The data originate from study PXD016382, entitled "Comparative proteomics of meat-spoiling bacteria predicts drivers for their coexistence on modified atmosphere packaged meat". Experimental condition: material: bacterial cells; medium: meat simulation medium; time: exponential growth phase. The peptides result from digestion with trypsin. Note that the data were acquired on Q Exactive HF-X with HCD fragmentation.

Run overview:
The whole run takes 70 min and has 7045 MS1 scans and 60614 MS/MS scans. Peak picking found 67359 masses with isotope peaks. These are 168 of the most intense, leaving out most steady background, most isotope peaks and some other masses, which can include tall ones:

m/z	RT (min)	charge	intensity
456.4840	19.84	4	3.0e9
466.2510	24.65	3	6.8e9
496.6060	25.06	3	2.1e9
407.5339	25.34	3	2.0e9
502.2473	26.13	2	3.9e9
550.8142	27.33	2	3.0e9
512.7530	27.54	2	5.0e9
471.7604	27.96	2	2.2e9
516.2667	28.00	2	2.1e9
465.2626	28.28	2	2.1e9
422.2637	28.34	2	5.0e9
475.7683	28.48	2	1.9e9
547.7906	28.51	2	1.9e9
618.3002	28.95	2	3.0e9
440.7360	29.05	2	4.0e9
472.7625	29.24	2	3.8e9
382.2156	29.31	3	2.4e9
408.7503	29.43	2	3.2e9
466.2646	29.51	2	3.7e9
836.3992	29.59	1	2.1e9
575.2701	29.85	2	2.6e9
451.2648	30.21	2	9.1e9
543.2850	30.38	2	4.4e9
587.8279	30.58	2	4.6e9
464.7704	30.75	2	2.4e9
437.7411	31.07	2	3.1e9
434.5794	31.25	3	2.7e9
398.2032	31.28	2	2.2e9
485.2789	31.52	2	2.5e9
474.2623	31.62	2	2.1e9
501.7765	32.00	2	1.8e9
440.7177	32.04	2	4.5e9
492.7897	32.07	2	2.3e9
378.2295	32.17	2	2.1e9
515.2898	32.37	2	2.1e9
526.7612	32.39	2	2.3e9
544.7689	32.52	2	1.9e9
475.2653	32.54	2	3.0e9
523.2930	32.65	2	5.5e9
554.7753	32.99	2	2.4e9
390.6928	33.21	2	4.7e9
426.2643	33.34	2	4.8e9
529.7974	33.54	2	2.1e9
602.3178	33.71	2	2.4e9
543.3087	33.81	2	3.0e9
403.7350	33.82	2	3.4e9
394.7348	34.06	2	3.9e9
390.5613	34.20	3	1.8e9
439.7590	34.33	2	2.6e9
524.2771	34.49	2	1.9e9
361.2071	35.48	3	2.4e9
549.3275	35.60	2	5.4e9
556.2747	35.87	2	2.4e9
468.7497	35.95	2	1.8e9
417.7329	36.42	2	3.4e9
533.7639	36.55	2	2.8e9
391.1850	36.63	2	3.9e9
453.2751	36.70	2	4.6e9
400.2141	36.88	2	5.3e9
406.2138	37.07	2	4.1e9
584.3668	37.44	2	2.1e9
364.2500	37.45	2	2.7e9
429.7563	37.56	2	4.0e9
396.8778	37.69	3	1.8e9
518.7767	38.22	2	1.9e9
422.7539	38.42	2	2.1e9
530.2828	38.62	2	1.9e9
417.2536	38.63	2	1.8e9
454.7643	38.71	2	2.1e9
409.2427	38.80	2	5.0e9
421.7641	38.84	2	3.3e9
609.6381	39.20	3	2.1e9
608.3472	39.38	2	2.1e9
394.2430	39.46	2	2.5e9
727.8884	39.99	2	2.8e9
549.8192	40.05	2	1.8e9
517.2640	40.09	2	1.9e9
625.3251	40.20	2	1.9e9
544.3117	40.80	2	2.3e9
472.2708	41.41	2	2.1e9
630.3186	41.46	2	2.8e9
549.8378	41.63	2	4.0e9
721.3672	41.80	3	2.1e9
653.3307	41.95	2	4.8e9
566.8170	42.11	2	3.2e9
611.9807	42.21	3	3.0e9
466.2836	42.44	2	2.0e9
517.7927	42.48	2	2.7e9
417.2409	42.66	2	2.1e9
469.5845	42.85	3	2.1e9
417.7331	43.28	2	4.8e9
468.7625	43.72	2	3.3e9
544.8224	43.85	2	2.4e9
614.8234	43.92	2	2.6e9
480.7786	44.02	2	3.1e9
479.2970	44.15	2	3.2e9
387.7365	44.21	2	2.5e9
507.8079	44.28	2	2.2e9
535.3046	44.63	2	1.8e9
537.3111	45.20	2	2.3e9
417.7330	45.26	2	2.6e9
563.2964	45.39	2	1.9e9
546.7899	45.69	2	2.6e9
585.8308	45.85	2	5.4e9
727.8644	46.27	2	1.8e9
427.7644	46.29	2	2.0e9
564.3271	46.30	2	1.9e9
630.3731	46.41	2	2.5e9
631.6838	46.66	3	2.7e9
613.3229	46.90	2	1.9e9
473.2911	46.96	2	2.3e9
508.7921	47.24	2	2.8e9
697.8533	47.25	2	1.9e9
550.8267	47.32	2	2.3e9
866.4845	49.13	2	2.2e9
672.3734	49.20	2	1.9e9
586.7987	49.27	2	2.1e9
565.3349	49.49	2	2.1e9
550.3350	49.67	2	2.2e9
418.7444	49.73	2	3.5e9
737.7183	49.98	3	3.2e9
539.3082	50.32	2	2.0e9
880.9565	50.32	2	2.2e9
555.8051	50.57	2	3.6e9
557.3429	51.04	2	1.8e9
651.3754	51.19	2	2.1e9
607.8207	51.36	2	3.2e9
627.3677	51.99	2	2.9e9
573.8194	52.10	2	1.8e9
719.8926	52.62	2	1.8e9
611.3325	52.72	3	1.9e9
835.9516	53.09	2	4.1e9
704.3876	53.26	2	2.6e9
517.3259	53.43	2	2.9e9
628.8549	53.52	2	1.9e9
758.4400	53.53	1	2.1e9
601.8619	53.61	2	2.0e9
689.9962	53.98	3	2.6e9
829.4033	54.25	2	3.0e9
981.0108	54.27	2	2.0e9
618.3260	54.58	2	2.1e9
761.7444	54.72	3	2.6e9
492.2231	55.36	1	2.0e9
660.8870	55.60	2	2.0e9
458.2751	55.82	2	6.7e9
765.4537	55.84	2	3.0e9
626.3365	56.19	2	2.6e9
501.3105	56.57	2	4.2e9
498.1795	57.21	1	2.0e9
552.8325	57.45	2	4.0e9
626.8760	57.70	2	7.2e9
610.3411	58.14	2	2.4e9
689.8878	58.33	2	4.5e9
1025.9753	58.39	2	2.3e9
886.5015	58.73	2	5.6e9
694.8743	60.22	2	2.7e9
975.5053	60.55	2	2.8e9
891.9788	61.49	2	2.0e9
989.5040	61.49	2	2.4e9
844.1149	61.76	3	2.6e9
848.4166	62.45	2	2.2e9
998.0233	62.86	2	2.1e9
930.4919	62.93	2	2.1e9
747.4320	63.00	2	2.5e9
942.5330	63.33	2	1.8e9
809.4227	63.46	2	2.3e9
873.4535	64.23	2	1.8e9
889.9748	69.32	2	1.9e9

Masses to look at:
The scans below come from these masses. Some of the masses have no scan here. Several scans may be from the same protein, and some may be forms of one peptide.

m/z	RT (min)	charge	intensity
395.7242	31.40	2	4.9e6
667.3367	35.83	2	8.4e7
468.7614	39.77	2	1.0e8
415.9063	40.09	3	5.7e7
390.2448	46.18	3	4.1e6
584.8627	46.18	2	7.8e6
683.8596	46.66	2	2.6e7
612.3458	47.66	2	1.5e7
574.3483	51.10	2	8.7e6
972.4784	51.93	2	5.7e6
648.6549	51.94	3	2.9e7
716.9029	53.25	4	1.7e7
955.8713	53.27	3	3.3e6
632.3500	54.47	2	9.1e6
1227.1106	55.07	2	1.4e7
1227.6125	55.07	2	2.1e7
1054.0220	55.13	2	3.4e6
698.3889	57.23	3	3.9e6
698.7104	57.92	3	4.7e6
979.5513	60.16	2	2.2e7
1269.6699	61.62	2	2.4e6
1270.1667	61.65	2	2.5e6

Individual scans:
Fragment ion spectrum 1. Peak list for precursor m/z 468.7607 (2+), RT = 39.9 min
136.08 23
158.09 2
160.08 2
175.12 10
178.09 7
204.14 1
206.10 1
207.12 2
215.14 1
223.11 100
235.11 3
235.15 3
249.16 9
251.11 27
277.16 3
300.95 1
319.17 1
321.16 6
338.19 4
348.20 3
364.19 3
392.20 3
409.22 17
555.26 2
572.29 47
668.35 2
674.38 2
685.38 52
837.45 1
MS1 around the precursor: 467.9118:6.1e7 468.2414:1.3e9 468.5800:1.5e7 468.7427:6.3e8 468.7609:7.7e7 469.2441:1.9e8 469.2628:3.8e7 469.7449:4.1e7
What each peak is:
y2 +GK	204.14
y3 +D	319.17
y6 +EII	674.38
y7 +Y	837.45
a2	235.15
a3	364.19
immonium Y	136.08
Peptide: VYEIIDGK
Confidence in the match: 90%

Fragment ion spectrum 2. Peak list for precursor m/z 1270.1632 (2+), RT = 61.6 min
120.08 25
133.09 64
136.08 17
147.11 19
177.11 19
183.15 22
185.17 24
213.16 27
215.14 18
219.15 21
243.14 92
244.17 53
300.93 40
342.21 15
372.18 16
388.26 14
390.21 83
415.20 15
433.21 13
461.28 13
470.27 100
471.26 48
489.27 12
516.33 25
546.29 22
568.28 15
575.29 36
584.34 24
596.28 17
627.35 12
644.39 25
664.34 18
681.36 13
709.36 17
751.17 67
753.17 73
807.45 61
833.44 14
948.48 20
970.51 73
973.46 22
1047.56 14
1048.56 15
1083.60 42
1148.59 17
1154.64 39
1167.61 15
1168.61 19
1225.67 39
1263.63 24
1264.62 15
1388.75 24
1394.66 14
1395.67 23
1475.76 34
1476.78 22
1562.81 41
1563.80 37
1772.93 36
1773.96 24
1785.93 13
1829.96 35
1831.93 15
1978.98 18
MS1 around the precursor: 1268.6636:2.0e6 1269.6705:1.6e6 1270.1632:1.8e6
What each peak is:
y1 +K	147.11
y3 +QI	388.26
y4 +Q	516.33
y5 +Q	644.39
y6 +Y	807.45
y7 +Y	970.51
y8 +L	1083.60
y9 +A	1154.64
y10 +A	1225.67
y11 +Y	1388.75
y12 +S	1475.76
y13 +S	1562.81
y15 +PI	1772.93
y16 +G	1829.96
y20++	1148.59
b2 +IE	243.14
b3 +F	390.21
b4 +V	489.27
b5 +G	546.29
b6 +Y	709.36
y5-NH3	627.35
b4-H2O	471.26
a2	215.14
a4	461.28
a6	681.36
int EFVG	433.21
int LYYQ	568.28
immonium F	120.08
immonium Y	136.08
Peptide: IEFVGYGPISSYAALYYQQQIK at M+1
Confidence in the match: 99%

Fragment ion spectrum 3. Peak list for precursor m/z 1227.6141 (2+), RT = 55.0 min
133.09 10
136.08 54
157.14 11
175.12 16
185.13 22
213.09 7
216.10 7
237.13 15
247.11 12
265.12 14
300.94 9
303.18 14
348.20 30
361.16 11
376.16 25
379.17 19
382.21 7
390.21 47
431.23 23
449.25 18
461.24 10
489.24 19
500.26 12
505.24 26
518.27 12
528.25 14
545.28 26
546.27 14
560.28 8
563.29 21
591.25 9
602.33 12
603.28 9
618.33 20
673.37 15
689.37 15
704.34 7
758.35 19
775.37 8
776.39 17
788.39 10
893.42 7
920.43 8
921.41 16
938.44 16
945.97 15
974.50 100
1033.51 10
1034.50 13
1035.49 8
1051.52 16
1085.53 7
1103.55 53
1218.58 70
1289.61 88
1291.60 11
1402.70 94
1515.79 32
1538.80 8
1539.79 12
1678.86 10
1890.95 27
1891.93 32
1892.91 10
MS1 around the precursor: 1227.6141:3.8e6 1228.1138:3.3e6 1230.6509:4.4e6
What each peak is:
y1 +R	175.12
y3 +SQ	390.21
y4 +D	505.24
y5 +L	618.33
y6 +A	689.37
y7 +S	776.39
y9 +PT	974.50
y10 +E	1103.55
y11 +D	1218.58
y12 +A	1289.61
y13 +L	1402.70
y14 +I	1515.79
y15 +Y	1678.86
y17++ +PD	945.97
b2 +AL	185.13
b3 +Y	348.20
b4 +T	449.25
b5 +N	563.29
b7 +PD	775.37
b8 +Y	938.44
b9 +I	1051.52
y10-H2O	1085.53
b4-H2O	431.23
b5-H2O	545.28
b7-NH3	758.35
b8-H2O	920.43
b8-NH3	921.41
b9-H2O	1033.51
b9-NH3	1034.50
a2	157.14
int PD	213.09
int TN	216.10
int YT-CO	237.13
int YT-H2O	247.11
int YT	265.12
int YTN-H2O	361.16
int PDY	376.16
int YTN	379.17
int PDYI	489.24
int PDYIL	602.33
int PDYILA	673.37
immonium Y	136.08
Peptide: ALYTNPDYILADEPTSALDSQR at M+1
Confidence in the match: 99%

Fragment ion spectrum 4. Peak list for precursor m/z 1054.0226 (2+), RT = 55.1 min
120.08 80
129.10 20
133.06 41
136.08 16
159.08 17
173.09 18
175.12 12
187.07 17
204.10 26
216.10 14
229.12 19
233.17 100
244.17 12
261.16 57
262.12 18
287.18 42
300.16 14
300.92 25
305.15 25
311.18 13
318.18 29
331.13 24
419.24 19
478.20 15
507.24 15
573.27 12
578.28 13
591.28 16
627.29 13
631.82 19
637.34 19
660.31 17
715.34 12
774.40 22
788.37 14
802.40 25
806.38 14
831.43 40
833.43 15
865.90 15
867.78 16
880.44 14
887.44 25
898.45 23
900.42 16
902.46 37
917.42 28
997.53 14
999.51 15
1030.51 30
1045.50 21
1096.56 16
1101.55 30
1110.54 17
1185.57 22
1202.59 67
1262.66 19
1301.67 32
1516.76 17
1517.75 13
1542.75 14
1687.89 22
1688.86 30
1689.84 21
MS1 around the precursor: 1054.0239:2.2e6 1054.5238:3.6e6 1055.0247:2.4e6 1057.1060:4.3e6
What each peak is:
y1 +N	133.06
y2 +A	204.10
y3 +T	305.15
y7	802.40
y8 +D	917.42
y9 +L	1030.51
y10 +A	1101.55
y11 +T	1202.59
y12 +V	1301.67
y14 +SQ	1516.76
b2 +LF	261.16
b3 +G	318.18
b4 +T	419.24
b6 +GD	591.28
b8 +SQ	806.38
y2-NH3	187.07
y11-NH3	1185.57
b6-H2O	573.27
b7-H2O	660.31
b8-H2O	788.37
b9-H2O	887.44
a2	233.17
precursor-NH3++	1045.50
int GT	159.08
int TA	173.09
int SQ	216.10
int LD	229.12
int NF	262.12
int ALD	300.16
int DSQ	331.13
immonium F	120.08
Peptide: LFGTGDSQVTALDHVNFTAN
Confidence in the match: 99%

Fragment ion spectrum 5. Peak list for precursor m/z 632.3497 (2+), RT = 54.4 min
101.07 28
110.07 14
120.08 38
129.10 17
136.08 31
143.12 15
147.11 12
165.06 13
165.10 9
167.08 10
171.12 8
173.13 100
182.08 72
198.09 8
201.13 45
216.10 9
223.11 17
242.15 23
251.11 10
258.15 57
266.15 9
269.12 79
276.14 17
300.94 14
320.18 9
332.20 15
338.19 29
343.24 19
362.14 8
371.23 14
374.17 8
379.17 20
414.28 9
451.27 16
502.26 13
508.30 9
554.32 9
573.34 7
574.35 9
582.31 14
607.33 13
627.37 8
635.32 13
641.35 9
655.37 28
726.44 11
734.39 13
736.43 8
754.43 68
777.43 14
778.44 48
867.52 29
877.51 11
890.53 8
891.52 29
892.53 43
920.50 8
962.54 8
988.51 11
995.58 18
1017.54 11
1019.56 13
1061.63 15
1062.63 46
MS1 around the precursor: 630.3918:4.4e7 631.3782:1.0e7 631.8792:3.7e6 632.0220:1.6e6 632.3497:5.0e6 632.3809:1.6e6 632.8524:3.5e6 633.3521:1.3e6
What each peak is:
y1 +Y	182.08
y2 +S	269.12
b2 +LS	201.13
b3 +H	338.19
b4 +I	451.27
b5 +G	508.30
b6 +F	655.37
b7 +V	754.43
b8 +L	867.52
b9 +Q	995.58
y2-H2O	251.11
y3-H2O	379.17
b3-H2O	320.18
b7-H2O	736.43
a2	173.13
a6	627.37
a7	726.44
int IG-CO	143.12
int IG	171.12
int QS-H2O	198.09
int QS	216.10
int LQ	242.15
immonium Q	101.07
immonium H	110.07
immonium F	120.08
immonium Y	136.08
Peptide: LSHIGFVLQSY
Confidence in the match: 99%

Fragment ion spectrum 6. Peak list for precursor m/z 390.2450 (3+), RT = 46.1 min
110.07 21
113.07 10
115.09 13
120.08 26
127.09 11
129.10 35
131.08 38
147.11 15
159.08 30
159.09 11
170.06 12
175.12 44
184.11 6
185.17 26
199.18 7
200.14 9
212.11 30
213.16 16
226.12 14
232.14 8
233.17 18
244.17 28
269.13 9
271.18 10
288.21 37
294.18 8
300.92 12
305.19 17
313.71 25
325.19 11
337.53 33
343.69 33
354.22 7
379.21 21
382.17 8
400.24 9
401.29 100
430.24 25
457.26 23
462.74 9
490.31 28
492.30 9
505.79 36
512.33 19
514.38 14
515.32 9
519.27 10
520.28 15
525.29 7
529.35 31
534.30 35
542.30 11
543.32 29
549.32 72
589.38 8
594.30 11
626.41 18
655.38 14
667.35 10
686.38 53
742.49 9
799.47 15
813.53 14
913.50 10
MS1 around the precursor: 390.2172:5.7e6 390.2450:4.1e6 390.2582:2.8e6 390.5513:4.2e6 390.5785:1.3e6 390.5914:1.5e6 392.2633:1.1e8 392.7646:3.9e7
What each peak is:
y1 +R	175.12
y2 +L	288.21
y3 +L	401.29
y4 +Q	529.35
y5 +P	626.41
y5++	313.71
b4	430.24
b5 +L	543.32
y2-NH3	271.18
y4-NH3	512.33
y5-NH3++	305.19
Peptide: KVSDLPQLLR
Confidence in the match: 98%
Another precursor seems to contribute: TGPNLHGLFGR (3+, m/z 390.22): b2 159.08, y2 232.14, y3 379.21, y4 492.30, y5 549.32, y6 686.38, y7 799.47

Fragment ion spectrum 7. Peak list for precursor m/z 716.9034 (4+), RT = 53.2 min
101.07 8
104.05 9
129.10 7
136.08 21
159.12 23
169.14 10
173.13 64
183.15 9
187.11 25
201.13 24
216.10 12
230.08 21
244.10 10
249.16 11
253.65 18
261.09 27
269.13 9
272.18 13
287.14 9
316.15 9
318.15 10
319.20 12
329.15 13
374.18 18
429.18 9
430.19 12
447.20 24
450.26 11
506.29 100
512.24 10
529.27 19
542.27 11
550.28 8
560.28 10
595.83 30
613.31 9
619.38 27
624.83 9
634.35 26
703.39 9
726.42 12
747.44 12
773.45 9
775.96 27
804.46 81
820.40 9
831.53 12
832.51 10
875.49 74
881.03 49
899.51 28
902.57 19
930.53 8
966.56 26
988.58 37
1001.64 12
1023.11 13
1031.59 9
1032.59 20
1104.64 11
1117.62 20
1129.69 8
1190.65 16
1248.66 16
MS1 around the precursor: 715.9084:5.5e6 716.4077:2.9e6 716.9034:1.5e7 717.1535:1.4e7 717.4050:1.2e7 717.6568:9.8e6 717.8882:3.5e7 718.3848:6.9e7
What each peak is:
y2 +PR	272.18
y4 +PH	506.29
y4++	253.65
y5 +I	619.38
y7 +LV	831.53
y8 +A	902.57
y9 +V	1001.64
y10 +Q	1129.69
y13++ +ANH	726.42
y14++ +V	775.96
y16++ +PI	881.03
y18++ +GN	966.56
y19++ +L	1023.11
y20++ +Y	1104.64
b2 +TV	201.13
b3 +D	316.15
b4 +N	430.19
b5 +V	529.27
b7 +QY	820.40
b5-NH3	512.24
a2	173.13
int DN	230.08
int GNP	269.13
int VDN	329.15
immonium Q	101.07
immonium Y	136.08
Peptide: TVDNVQYLGNPIVANHQVALVIPHPR
Confidence in the match: 99%
Another precursor seems to contribute: SVMELAGITDVTAK (2+, m/z 717.89): b2 187.11, b3 318.15, y3 319.20, b4 447.20, b5 560.28, y6 634.35, y7 747.44, y8 804.46, y9 875.49, y10 988.58, y11 1117.62, y12 1248.66

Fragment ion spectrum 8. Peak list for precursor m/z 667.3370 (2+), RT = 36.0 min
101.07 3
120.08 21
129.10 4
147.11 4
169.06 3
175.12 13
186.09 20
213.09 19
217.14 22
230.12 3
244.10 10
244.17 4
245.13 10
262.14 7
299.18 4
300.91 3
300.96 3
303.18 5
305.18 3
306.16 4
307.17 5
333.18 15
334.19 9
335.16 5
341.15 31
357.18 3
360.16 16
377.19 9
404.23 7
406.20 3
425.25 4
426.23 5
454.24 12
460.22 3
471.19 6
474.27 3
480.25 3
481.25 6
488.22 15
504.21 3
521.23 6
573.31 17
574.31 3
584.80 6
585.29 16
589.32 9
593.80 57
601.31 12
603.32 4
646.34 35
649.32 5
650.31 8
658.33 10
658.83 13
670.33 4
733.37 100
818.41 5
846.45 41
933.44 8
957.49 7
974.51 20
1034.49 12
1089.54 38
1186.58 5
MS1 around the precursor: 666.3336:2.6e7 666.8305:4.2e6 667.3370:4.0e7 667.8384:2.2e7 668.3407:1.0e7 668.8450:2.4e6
What each peak is:
y1 +R	175.12
y2 +Q	303.18
y3 +T	404.23
y5 +GQ	589.32
y6 +G	646.34
y7 +S	733.37
y8 +L	846.45
y9 +Q	974.51
y10 +D	1089.54
y11++ +P	593.80
b2 +FP	245.13
b3 +D	360.16
b4 +Q	488.22
b5 +L	601.31
y9-NH3	957.49
y11-H2O++	584.80
y11-NH3++	585.29
b4-NH3	471.19
b6-H2O	670.33
a2	217.14
a4	460.22
a5	573.31
precursor-H2O++	658.33
precursor-NH3++	658.83
int GQ	186.09
int PD	213.09
int QT	230.12
int DQ	244.10
int PDQ	341.15
int DQL	357.18
int PDQL	454.24
immonium Q	101.07
immonium F	120.08
Peptide: FPDQLSGGQTQR
Confidence in the match: 99%

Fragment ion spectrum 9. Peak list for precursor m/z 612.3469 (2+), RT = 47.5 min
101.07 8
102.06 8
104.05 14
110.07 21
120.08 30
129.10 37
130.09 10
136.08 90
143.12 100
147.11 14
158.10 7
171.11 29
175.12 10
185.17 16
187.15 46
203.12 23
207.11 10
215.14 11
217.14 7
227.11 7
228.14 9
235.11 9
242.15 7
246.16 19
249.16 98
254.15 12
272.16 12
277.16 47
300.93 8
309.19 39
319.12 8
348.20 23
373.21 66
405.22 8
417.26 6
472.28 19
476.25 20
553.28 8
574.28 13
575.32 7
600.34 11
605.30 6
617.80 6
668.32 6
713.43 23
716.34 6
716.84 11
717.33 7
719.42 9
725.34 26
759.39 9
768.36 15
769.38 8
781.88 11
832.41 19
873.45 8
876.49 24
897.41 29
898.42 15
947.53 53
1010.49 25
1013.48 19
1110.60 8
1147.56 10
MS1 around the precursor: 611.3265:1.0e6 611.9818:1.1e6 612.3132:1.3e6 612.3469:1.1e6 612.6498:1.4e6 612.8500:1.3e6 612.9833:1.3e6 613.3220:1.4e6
What each peak is:
y1 +K	147.11
y3 +PE	373.21
y4 +V	472.28
y5 +Q	600.34
y6 +L	713.43
y7 +Y	876.49
y8 +A	947.53
y9 +Y	1110.60
b2 +LY	277.16
b3 +A	348.20
y1-H2O	129.10
y1-NH3	130.09
a2	249.16
int YLQ	405.22
immonium Q	101.07
immonium E	102.06
immonium Y	136.08
Peptide: LYAYLQVPEK
Confidence in the match: 99%
Another precursor seems to contribute: GITINTSHIEYETEAR (3+, m/z 611.98): b2 171.11, y1 175.12, y2 246.16, b3 272.16, y4 476.25, y5 605.30, y6 768.36, y7 897.41, y8 1010.49, y9 1147.56

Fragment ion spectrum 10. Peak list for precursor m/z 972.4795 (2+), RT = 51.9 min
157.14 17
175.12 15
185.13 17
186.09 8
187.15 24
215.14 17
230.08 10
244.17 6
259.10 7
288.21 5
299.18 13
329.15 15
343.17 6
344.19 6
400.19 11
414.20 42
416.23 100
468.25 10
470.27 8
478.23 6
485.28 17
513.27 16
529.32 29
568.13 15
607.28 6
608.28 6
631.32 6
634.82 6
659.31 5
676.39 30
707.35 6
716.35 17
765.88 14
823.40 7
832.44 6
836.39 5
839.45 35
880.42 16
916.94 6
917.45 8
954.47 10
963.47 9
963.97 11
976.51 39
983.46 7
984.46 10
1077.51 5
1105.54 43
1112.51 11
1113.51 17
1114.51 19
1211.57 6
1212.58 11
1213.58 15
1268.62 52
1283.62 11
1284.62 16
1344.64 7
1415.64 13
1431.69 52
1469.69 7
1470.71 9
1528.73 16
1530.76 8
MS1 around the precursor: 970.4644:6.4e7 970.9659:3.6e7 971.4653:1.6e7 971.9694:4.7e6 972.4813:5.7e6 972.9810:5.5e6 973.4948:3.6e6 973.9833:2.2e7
What each peak is:
y1 +R	175.12
y4 +PSG	416.23
y5 +L	529.32
y6 +F	676.39
y7 +Y	839.45
y8 +H	976.51
y10 +YE	1268.62
y10++	634.82
y11 +Y	1431.69
y11++	716.35
y12 +V	1530.76
y12++	765.88
y13++ +D	823.40
y14++ +N	880.42
b2 +AL	185.13
b3 +N	299.18
b4 +D	414.20
b5 +V	513.27
b11	1415.64
b12 +L	1528.73
b6-NH3	659.31
a2	157.14
a5	485.28
precursor-H2O++	963.47
precursor-NH3++	963.97
int ND	230.08
int NDV	329.15
int LND	343.17
Peptide: ALNDVYYEHYFLPSGR
Confidence in the match: 99%

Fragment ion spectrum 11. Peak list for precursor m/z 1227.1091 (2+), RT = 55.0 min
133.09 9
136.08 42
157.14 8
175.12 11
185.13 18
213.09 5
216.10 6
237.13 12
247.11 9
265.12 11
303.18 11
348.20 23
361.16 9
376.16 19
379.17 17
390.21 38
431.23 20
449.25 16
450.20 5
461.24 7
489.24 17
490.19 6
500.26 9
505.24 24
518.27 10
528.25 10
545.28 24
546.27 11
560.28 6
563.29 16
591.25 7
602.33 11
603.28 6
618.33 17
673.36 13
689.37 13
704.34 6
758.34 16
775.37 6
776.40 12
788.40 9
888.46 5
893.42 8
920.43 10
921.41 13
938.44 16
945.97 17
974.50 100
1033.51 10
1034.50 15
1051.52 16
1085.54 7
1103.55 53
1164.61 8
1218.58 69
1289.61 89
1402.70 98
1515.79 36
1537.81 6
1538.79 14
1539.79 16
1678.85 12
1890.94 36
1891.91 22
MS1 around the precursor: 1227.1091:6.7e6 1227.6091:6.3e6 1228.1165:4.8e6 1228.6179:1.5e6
What each peak is:
y1 +R	175.12
y3 +SQ	390.21
y4 +D	505.24
y5 +L	618.33
y6 +A	689.37
y7 +S	776.40
y9 +PT	974.50
y10 +E	1103.55
y11 +D	1218.58
y12 +A	1289.61
y13 +L	1402.70
y14 +I	1515.79
y15 +Y	1678.85
y17 +PD	1890.94
y17++	945.97
b2 +AL	185.13
b3 +Y	348.20
b4 +T	449.25
b5 +N	563.29
b7 +PD	775.37
b8 +Y	938.44
b9 +I	1051.52
b10 +L	1164.61
y10-H2O	1085.54
b4-H2O	431.23
b5-H2O	545.28
b5-NH3	546.27
b7-NH3	758.34
b8-H2O	920.43
b8-NH3	921.41
b9-H2O	1033.51
b9-NH3	1034.50
a2	157.14
int PD	213.09
int TN	216.10
int YT-CO	237.13
int YT-H2O	247.11
int YT	265.12
int YTN-H2O	361.16
int PDY	376.16
int YTN	379.17
int PDYI	489.24
int PDYIL	602.33
int PDYILA	673.36
immonium Y	136.08
Peptide: ALYTNPDYILADEPTSALDSQR
Confidence in the match: 99%

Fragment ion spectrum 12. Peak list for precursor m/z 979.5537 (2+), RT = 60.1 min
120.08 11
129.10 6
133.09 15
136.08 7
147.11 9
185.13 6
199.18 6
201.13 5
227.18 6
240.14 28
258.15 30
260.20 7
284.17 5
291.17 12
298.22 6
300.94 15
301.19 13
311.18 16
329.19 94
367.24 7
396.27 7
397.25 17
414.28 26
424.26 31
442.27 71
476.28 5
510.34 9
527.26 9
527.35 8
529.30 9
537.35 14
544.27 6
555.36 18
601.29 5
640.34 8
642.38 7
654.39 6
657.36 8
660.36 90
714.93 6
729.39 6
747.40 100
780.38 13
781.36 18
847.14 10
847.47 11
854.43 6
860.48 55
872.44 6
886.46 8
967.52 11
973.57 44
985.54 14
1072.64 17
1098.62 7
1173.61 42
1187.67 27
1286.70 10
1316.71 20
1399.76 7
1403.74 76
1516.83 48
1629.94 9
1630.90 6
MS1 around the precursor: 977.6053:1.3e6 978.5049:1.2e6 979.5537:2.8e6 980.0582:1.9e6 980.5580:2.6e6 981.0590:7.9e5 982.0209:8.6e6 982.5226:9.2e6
What each peak is:
y1 +K	147.11
y2 +L	260.20
y4 +SE	476.28
y6 +PS	660.36
y7 +S	747.40
y8 +L	860.48
y9 +I	973.57
y10 +V	1072.64
y11 +D	1187.67
y12 +E	1316.71
y13 +S	1403.74
y14 +I	1516.83
b3 +GSL	258.15
b4 +A	329.19
b5 +I	442.27
b6 +I	555.36
b9 +SED	886.46
b10 +V	985.54
b11 +I	1098.62
y1-H2O	129.10
y7-H2O	729.39
b3-H2O	240.14
b4-H2O	311.18
b5-H2O	424.26
b6-H2O	537.35
b10-H2O	967.52
a4	301.19
a5	414.28
int LA	185.13
int II-CO	199.18
int SL	201.13
int II	227.18
int LAI	298.22
Peptide: GSLAIISEDVILSPSSELK
Confidence in the match: 99%

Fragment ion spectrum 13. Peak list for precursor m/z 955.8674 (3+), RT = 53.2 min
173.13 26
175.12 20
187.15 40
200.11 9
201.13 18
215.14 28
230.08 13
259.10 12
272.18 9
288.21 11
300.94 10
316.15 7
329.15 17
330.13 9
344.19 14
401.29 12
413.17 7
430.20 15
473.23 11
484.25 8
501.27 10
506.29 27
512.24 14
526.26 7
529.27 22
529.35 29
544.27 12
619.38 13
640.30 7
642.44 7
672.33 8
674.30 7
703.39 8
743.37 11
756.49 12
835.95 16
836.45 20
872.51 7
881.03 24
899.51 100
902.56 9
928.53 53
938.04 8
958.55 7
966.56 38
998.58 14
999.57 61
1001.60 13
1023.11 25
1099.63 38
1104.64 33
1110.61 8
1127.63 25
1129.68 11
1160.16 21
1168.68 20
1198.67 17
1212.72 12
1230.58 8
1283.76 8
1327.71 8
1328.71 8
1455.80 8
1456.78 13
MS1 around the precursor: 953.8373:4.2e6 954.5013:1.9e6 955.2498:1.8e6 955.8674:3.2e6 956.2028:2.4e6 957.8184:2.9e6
What each peak is:
y1 +R	175.12
y2 +P	272.18
y4 +PH	506.29
y5 +I	619.38
y8 +ALV	902.56
y16++	881.03
y18++ +GN	966.56
y19++ +L	1023.11
y20++ +Y	1104.64
y21++ +Q	1168.68
b2 +TV	201.13
b3 +D	316.15
b4 +N	430.20
b5 +V	529.27
y16-NH3++	872.51
y21-NH3++	1160.16
b4-NH3	413.17
b5-NH3	512.24
b6-NH3	640.30
a2	173.13
a5	501.27
int VDN	329.15
Peptide: TVDNVQYLGNPIVANHQVALVIPHPR at M+1
Confidence in the match: 90%

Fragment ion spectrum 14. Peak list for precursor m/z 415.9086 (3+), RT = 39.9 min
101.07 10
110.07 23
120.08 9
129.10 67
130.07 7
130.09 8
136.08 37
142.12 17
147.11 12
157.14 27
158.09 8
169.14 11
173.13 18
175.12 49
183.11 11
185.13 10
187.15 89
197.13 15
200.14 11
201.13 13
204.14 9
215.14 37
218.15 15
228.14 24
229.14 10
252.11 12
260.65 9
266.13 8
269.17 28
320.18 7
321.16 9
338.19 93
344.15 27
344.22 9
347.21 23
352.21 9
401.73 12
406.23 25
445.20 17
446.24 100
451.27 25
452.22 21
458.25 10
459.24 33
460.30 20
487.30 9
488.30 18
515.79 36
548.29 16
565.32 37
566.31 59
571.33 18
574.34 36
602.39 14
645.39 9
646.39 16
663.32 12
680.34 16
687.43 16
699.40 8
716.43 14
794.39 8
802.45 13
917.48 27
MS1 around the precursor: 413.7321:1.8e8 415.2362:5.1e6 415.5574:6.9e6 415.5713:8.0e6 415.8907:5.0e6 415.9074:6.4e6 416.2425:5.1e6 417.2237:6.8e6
What each peak is:
y1 +R	175.12
y4 +PSS	446.24
y5 +K	574.34
y6 +I	687.43
y6++	344.22
y7 +D	802.45
y7++	401.73
y8 +D	917.48
y8++	459.24
y9++ +L	515.79
y10++ +T	566.31
b2 +IT	215.14
y1-NH3	158.09
b2-H2O	197.13
a2	187.15
int LDD	344.15
int TLDD	445.20
Peptide: ITLDDIKPSSR at M+1
Confidence in the match: 90%
Another precursor seems to contribute: SLHNLDNLYR (3+, m/z 415.56): b2 201.13, b3 338.19, y3 451.27, b5 565.32, b6 680.34, b7 794.39

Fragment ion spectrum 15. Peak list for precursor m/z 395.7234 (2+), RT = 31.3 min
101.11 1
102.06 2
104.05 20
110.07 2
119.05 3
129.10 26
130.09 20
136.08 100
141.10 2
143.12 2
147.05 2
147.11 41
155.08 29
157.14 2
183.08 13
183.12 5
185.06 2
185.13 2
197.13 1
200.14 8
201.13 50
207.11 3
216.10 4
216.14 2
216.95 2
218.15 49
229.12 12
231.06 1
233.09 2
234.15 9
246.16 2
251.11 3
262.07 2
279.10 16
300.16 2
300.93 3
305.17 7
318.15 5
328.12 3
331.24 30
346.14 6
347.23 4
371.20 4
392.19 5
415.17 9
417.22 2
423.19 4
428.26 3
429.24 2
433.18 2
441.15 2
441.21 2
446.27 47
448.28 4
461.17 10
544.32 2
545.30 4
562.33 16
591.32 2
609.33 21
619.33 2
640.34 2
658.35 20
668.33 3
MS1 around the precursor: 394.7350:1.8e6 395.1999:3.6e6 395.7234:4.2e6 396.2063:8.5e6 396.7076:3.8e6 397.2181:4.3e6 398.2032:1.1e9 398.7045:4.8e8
What each peak is:
y1 +K	147.11
y2 +S	234.15
y3 +L	347.23
y4 +T	448.28
y5 +N	562.33
b2 +DL	229.12
y1-H2O	129.10
y1-NH3	130.09
y2-H2O	216.14
y5-H2O	544.32
y5-NH3	545.30
a2	201.13
immonium K	101.11
Peptide: DLNTLSK
Confidence in the match: 98%

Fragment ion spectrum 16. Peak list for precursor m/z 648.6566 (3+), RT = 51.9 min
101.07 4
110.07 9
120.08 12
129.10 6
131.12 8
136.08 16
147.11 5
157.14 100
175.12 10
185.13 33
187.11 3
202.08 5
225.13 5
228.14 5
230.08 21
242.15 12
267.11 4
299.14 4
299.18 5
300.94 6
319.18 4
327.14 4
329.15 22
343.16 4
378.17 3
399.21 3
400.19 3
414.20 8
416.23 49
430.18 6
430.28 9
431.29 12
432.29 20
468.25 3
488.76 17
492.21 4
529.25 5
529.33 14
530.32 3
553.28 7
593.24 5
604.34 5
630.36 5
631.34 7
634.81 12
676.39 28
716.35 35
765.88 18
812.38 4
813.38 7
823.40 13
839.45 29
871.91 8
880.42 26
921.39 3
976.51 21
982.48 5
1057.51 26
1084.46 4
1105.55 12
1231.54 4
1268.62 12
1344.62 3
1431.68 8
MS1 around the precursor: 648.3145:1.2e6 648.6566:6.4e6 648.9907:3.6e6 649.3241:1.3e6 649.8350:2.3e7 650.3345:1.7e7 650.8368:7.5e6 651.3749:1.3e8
Same neutral mass as scan 10, in a different charge state and at about the same time. Recurring here: that scan's y8, y10, y10++, y11, y11++, y12++, y13++ and y14++.
What each peak is:
y1 +R	175.12
y3 +SG	319.18
y4 +P	416.23
y6 +FL	676.39
y7 +Y	839.45
y8 +H	976.51
y8++	488.76
y9 +E	1105.55
y9++	553.28
y10 +Y	1268.62
y10++	634.81
y11 +Y	1431.68
y11++	716.35
y12++ +V	765.88
y13++ +D	823.40
y14++ +N	880.42
b2 +AL	185.13
b3 +N	299.18
b4 +D	414.20
y4-NH3	399.21
y14-NH3++	871.91
a2	157.14
int ND-CO	202.08
int LN	228.14
int ND	230.08
int EH	267.11
int YY-CO	299.14
int YY	327.14
int NDV	329.15
int LND	343.16
int DVY	378.17
int YEH	430.18
int NDVY	492.21
int YYEH	593.24
immonium H	110.07
immonium F	120.08
immonium Y	136.08
Peptide: ALNDVYYEHYFLPSGR
Confidence in the match: 99%

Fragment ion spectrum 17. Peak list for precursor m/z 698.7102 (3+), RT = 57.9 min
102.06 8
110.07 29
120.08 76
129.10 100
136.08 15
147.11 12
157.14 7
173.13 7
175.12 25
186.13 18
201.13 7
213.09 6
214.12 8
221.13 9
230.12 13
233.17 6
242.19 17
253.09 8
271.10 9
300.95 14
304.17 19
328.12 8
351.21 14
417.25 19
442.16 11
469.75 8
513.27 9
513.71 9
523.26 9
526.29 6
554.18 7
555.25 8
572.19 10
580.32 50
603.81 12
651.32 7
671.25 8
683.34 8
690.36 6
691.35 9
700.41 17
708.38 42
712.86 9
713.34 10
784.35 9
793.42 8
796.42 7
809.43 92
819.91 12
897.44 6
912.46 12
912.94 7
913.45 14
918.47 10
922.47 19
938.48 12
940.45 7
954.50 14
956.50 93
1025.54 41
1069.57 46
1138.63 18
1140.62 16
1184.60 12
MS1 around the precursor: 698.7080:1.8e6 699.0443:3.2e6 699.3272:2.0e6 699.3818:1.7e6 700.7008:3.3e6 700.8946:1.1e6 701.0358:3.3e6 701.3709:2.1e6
What each peak is:
y1 +R	175.12
y2 +E	304.17
y3 +L	417.25
y4 +Y	580.32
y5 +Q	708.38
y6 +T	809.43
y7 +F	956.50
y9 +AL	1140.62
b2 +IK	242.19
b6	683.34
b7 +L	796.42
b9 +SA	954.50
b10 +A	1025.54
b10++	513.27
b11 +L	1138.63
y5-H2O	690.36
y5-NH3	691.35
y7-H2O	938.48
y7-H2O++	469.75
y8-H2O++	526.29
int LS-CO	173.13
int LS	201.13
int PD	213.09
int TQ	230.12
int PDNN[Deamidated]	442.16
immonium E	102.06
immonium F	120.08
immonium Y	136.08
Peptide: IKPDNN[Deamidated]LSAALFTQYLER
Confidence in the match: 55%
Other contenders: IKPDN[Deamidated]NLSAALFTQYLER, probability 45%

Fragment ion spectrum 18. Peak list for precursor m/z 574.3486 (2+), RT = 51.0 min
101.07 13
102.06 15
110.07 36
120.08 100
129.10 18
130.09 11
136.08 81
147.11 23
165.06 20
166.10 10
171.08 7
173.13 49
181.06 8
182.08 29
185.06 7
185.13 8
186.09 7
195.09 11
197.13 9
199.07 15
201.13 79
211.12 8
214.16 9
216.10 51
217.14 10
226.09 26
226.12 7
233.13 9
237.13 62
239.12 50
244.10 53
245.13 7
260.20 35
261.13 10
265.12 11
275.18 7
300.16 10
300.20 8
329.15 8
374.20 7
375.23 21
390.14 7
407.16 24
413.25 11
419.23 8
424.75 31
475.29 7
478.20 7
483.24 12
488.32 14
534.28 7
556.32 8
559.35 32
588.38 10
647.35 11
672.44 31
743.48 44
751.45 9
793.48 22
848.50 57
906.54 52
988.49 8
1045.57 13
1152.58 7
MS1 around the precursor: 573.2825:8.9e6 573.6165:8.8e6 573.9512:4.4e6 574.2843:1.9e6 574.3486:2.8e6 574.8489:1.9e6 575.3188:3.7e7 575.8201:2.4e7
What each peak is:
y1 +K	147.11
y2 +Q	275.18
y4 +TV	475.29
y5 +L	588.38
y6 +Y	751.45
y7 +P	848.50
y7++	424.75
b2 +SL	201.13
b3 +V	300.20
y1-H2O	129.10
y1-NH3	130.09
a2	173.13
immonium Q	101.07
immonium Y	136.08
Peptide: SLVPYLTVQK
Confidence in the match: 99%

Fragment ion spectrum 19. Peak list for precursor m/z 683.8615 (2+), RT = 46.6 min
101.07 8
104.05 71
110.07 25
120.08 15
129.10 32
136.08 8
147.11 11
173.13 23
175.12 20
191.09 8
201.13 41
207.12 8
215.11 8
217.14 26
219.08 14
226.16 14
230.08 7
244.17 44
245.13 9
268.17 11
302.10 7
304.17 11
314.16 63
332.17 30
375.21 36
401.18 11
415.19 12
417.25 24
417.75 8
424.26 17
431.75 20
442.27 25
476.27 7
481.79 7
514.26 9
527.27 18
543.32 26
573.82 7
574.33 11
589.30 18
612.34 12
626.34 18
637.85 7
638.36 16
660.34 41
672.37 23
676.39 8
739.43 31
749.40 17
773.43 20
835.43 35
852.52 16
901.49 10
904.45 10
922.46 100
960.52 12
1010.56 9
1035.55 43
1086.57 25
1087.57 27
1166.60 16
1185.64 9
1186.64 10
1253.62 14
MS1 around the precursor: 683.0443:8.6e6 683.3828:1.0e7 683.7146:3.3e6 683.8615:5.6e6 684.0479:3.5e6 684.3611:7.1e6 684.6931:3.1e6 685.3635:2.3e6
What each peak is:
y1 +K	147.11
y2 +P	244.17
y4 +PT	442.27
y5 +T	543.32
y6 +E	672.37
y7 +Y	835.43
y8 +S	922.46
y9 +L	1035.55
y10 +M	1166.60
y11 +S	1253.62
b2 +LS	201.13
b3 +M	332.17
y1-H2O	129.10
y4-H2O	424.26
y8-H2O	904.45
b3-H2O	314.16
a2	173.13
int SM-CO	191.09
int ML-CO	217.14
int SM	219.08
int ML	245.13
immonium M	104.05
immonium Y	136.08
Peptide: LSMLSYETPTPK
Confidence in the match: 99%
Another precursor seems to contribute: KPDLSAHLVGQQIAGDLER (3+, m/z 683.05): y1 175.12, b2 226.16, y2 304.17, y3 417.25, y5 589.30, b6 612.34, y6 660.34, b7 749.40, y7 773.43, y8 901.49, y10 1086.57, y11 1185.64

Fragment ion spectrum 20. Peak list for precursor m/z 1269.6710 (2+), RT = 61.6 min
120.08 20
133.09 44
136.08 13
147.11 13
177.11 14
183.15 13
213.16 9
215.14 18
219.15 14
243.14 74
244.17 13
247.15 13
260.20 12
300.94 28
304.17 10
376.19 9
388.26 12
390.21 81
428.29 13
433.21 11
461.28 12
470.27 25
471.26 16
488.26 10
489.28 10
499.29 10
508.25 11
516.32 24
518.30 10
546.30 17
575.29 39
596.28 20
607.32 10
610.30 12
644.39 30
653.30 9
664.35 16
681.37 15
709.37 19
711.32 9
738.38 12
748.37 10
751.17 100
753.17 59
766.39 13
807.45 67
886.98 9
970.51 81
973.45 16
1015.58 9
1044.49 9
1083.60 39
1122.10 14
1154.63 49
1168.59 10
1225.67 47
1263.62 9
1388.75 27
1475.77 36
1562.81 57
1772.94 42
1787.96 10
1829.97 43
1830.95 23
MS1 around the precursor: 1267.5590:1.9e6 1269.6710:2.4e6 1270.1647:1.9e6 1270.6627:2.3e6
What each peak is:
y1 +K	147.11
y2 +I	260.20
y3 +Q	388.26
y4 +Q	516.32
y5 +Q	644.39
y6 +Y	807.45
y7 +Y	970.51
y8 +L	1083.60
y9 +A	1154.63
y10 +A	1225.67
y11 +Y	1388.75
y12 +S	1475.77
y12++	738.38
y13 +S	1562.81
y15 +PI	1772.94
y15++	886.98
y16 +G	1829.97
b2 +IE	243.14
b3 +F	390.21
b4 +V	489.28
b5 +G	546.30
b6 +Y	709.37
b7 +G	766.39
y4-NH3	499.29
b7-H2O	748.37
a2	215.14
a4	461.28
a6	681.37
int FV-CO	219.15
int FV	247.15
int FVG	304.17
int EFV	376.19
int EFVG	433.21
immonium F	120.08
immonium Y	136.08
Peptide: IEFVGYGPISSYAALYYQQQIK
Confidence in the match: 99%

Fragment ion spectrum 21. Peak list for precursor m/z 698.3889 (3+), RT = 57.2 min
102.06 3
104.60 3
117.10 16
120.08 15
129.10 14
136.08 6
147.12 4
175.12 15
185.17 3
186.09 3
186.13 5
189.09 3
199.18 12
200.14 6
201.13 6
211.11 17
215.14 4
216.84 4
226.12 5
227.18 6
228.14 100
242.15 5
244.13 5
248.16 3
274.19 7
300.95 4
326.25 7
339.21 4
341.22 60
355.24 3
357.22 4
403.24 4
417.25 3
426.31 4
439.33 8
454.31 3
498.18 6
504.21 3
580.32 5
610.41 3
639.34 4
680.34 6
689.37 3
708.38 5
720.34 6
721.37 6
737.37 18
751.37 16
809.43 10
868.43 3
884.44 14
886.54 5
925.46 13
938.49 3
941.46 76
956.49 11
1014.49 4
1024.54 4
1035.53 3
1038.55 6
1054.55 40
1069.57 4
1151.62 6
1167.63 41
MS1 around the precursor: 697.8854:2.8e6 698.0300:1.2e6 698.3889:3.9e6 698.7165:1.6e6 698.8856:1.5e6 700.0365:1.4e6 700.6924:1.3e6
What each peak is:
y1 +R	175.12
y3 +LE	417.25
y4 +Y	580.32
y5 +Q	708.38
y6 +T	809.43
y7 +F	956.49
y8 +L	1069.57
b10	1024.54
y7-H2O	938.49
immonium E	102.06
immonium F	120.08
immonium Y	136.08
Peptide: IKPDNNLSAALFTQYLER
Confidence in the match: 90%

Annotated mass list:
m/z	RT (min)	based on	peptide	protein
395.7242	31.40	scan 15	DLNTLSK	ABC transporter ATP-binding protein (A0A9Q3XTB9)
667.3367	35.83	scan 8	FPDQLSGGQTQR	ABC transporter ATP-binding protein (A0A9Q3XTB9)
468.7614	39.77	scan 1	VYEIIDGK	ABC transporter ATP-binding protein (A0A9Q3XTB9)
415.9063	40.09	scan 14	ITLDDIKPSSR at M+1	ABC transporter ATP-binding protein uup (A0A9Q3SY30)
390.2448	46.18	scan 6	KVSDLPQLLR	asp3
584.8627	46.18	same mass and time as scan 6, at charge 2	KVSDLPQLLR	asp3
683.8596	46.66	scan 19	LSMLSYETPTPK	asp3
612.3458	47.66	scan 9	LYAYLQVPEK	asp3
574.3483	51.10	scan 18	SLVPYLTVQK	ABC transporter ATP-binding protein (A0A9Q3XTB9)
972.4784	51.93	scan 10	ALNDVYYEHYFLPSGR	asp3
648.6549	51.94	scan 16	ALNDVYYEHYFLPSGR	asp3
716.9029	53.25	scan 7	TVDNVQYLGNPIVANHQVALVIPHPR	asp3
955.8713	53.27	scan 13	TVDNVQYLGNPIVANHQVALVIPHPR at M+1	asp3
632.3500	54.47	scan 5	LSHIGFVLQSY	ABC transporter ATP-binding protein (A0A9Q3XTB9)
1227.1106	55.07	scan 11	ALYTNPDYILADEPTSALDSQR	ABC transporter ATP-binding protein (A0A9Q3XTB9)
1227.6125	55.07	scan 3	ALYTNPDYILADEPTSALDSQR at M+1	ABC transporter ATP-binding protein (A0A9Q3XTB9)
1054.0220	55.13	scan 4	LFGTGDSQVTALDHVNFTAN	ABC transporter ATP-binding protein (A0A9Q3XTB9)
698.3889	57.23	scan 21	IKPDNNLSAALFTQYLER	ABC transporter ATP-binding protein (A0A9Q3XTB9)
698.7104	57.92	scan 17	IKPDNN[Deamidated]LSAALFTQYLER (site uncertain)	ABC transporter ATP-binding protein (A0A9Q3XTB9)
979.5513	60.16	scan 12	GSLAIISEDVILSPSSELK	asp3
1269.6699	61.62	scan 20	IEFVGYGPISSYAALYYQQQIK	asp3
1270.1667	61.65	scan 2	IEFVGYGPISSYAALYYQQQIK at M+1	asp3

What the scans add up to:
- Scans 1, 3, 4, 5, 8, 11, 15, 17, 18 and 21: 8 peptides of ABC transporter ATP-binding protein (C122C_1168, A0A9Q3XTB9). These scans cover residues 12-31, 70-76, 84-104, 112-129, 139-150, 156-177 and 212-219 of its 223 residues.
- Scans 2, 6, 7, 9, 10, 12, 13, 16, 19 and 20: 7 peptides of Accessory Sec system protein Asp3 (asp3, A0A9Q3SWR1). These scans cover residues 25-40, 56-65, 156-165, 233-273, 277-302 and 306-317 of its 347 residues.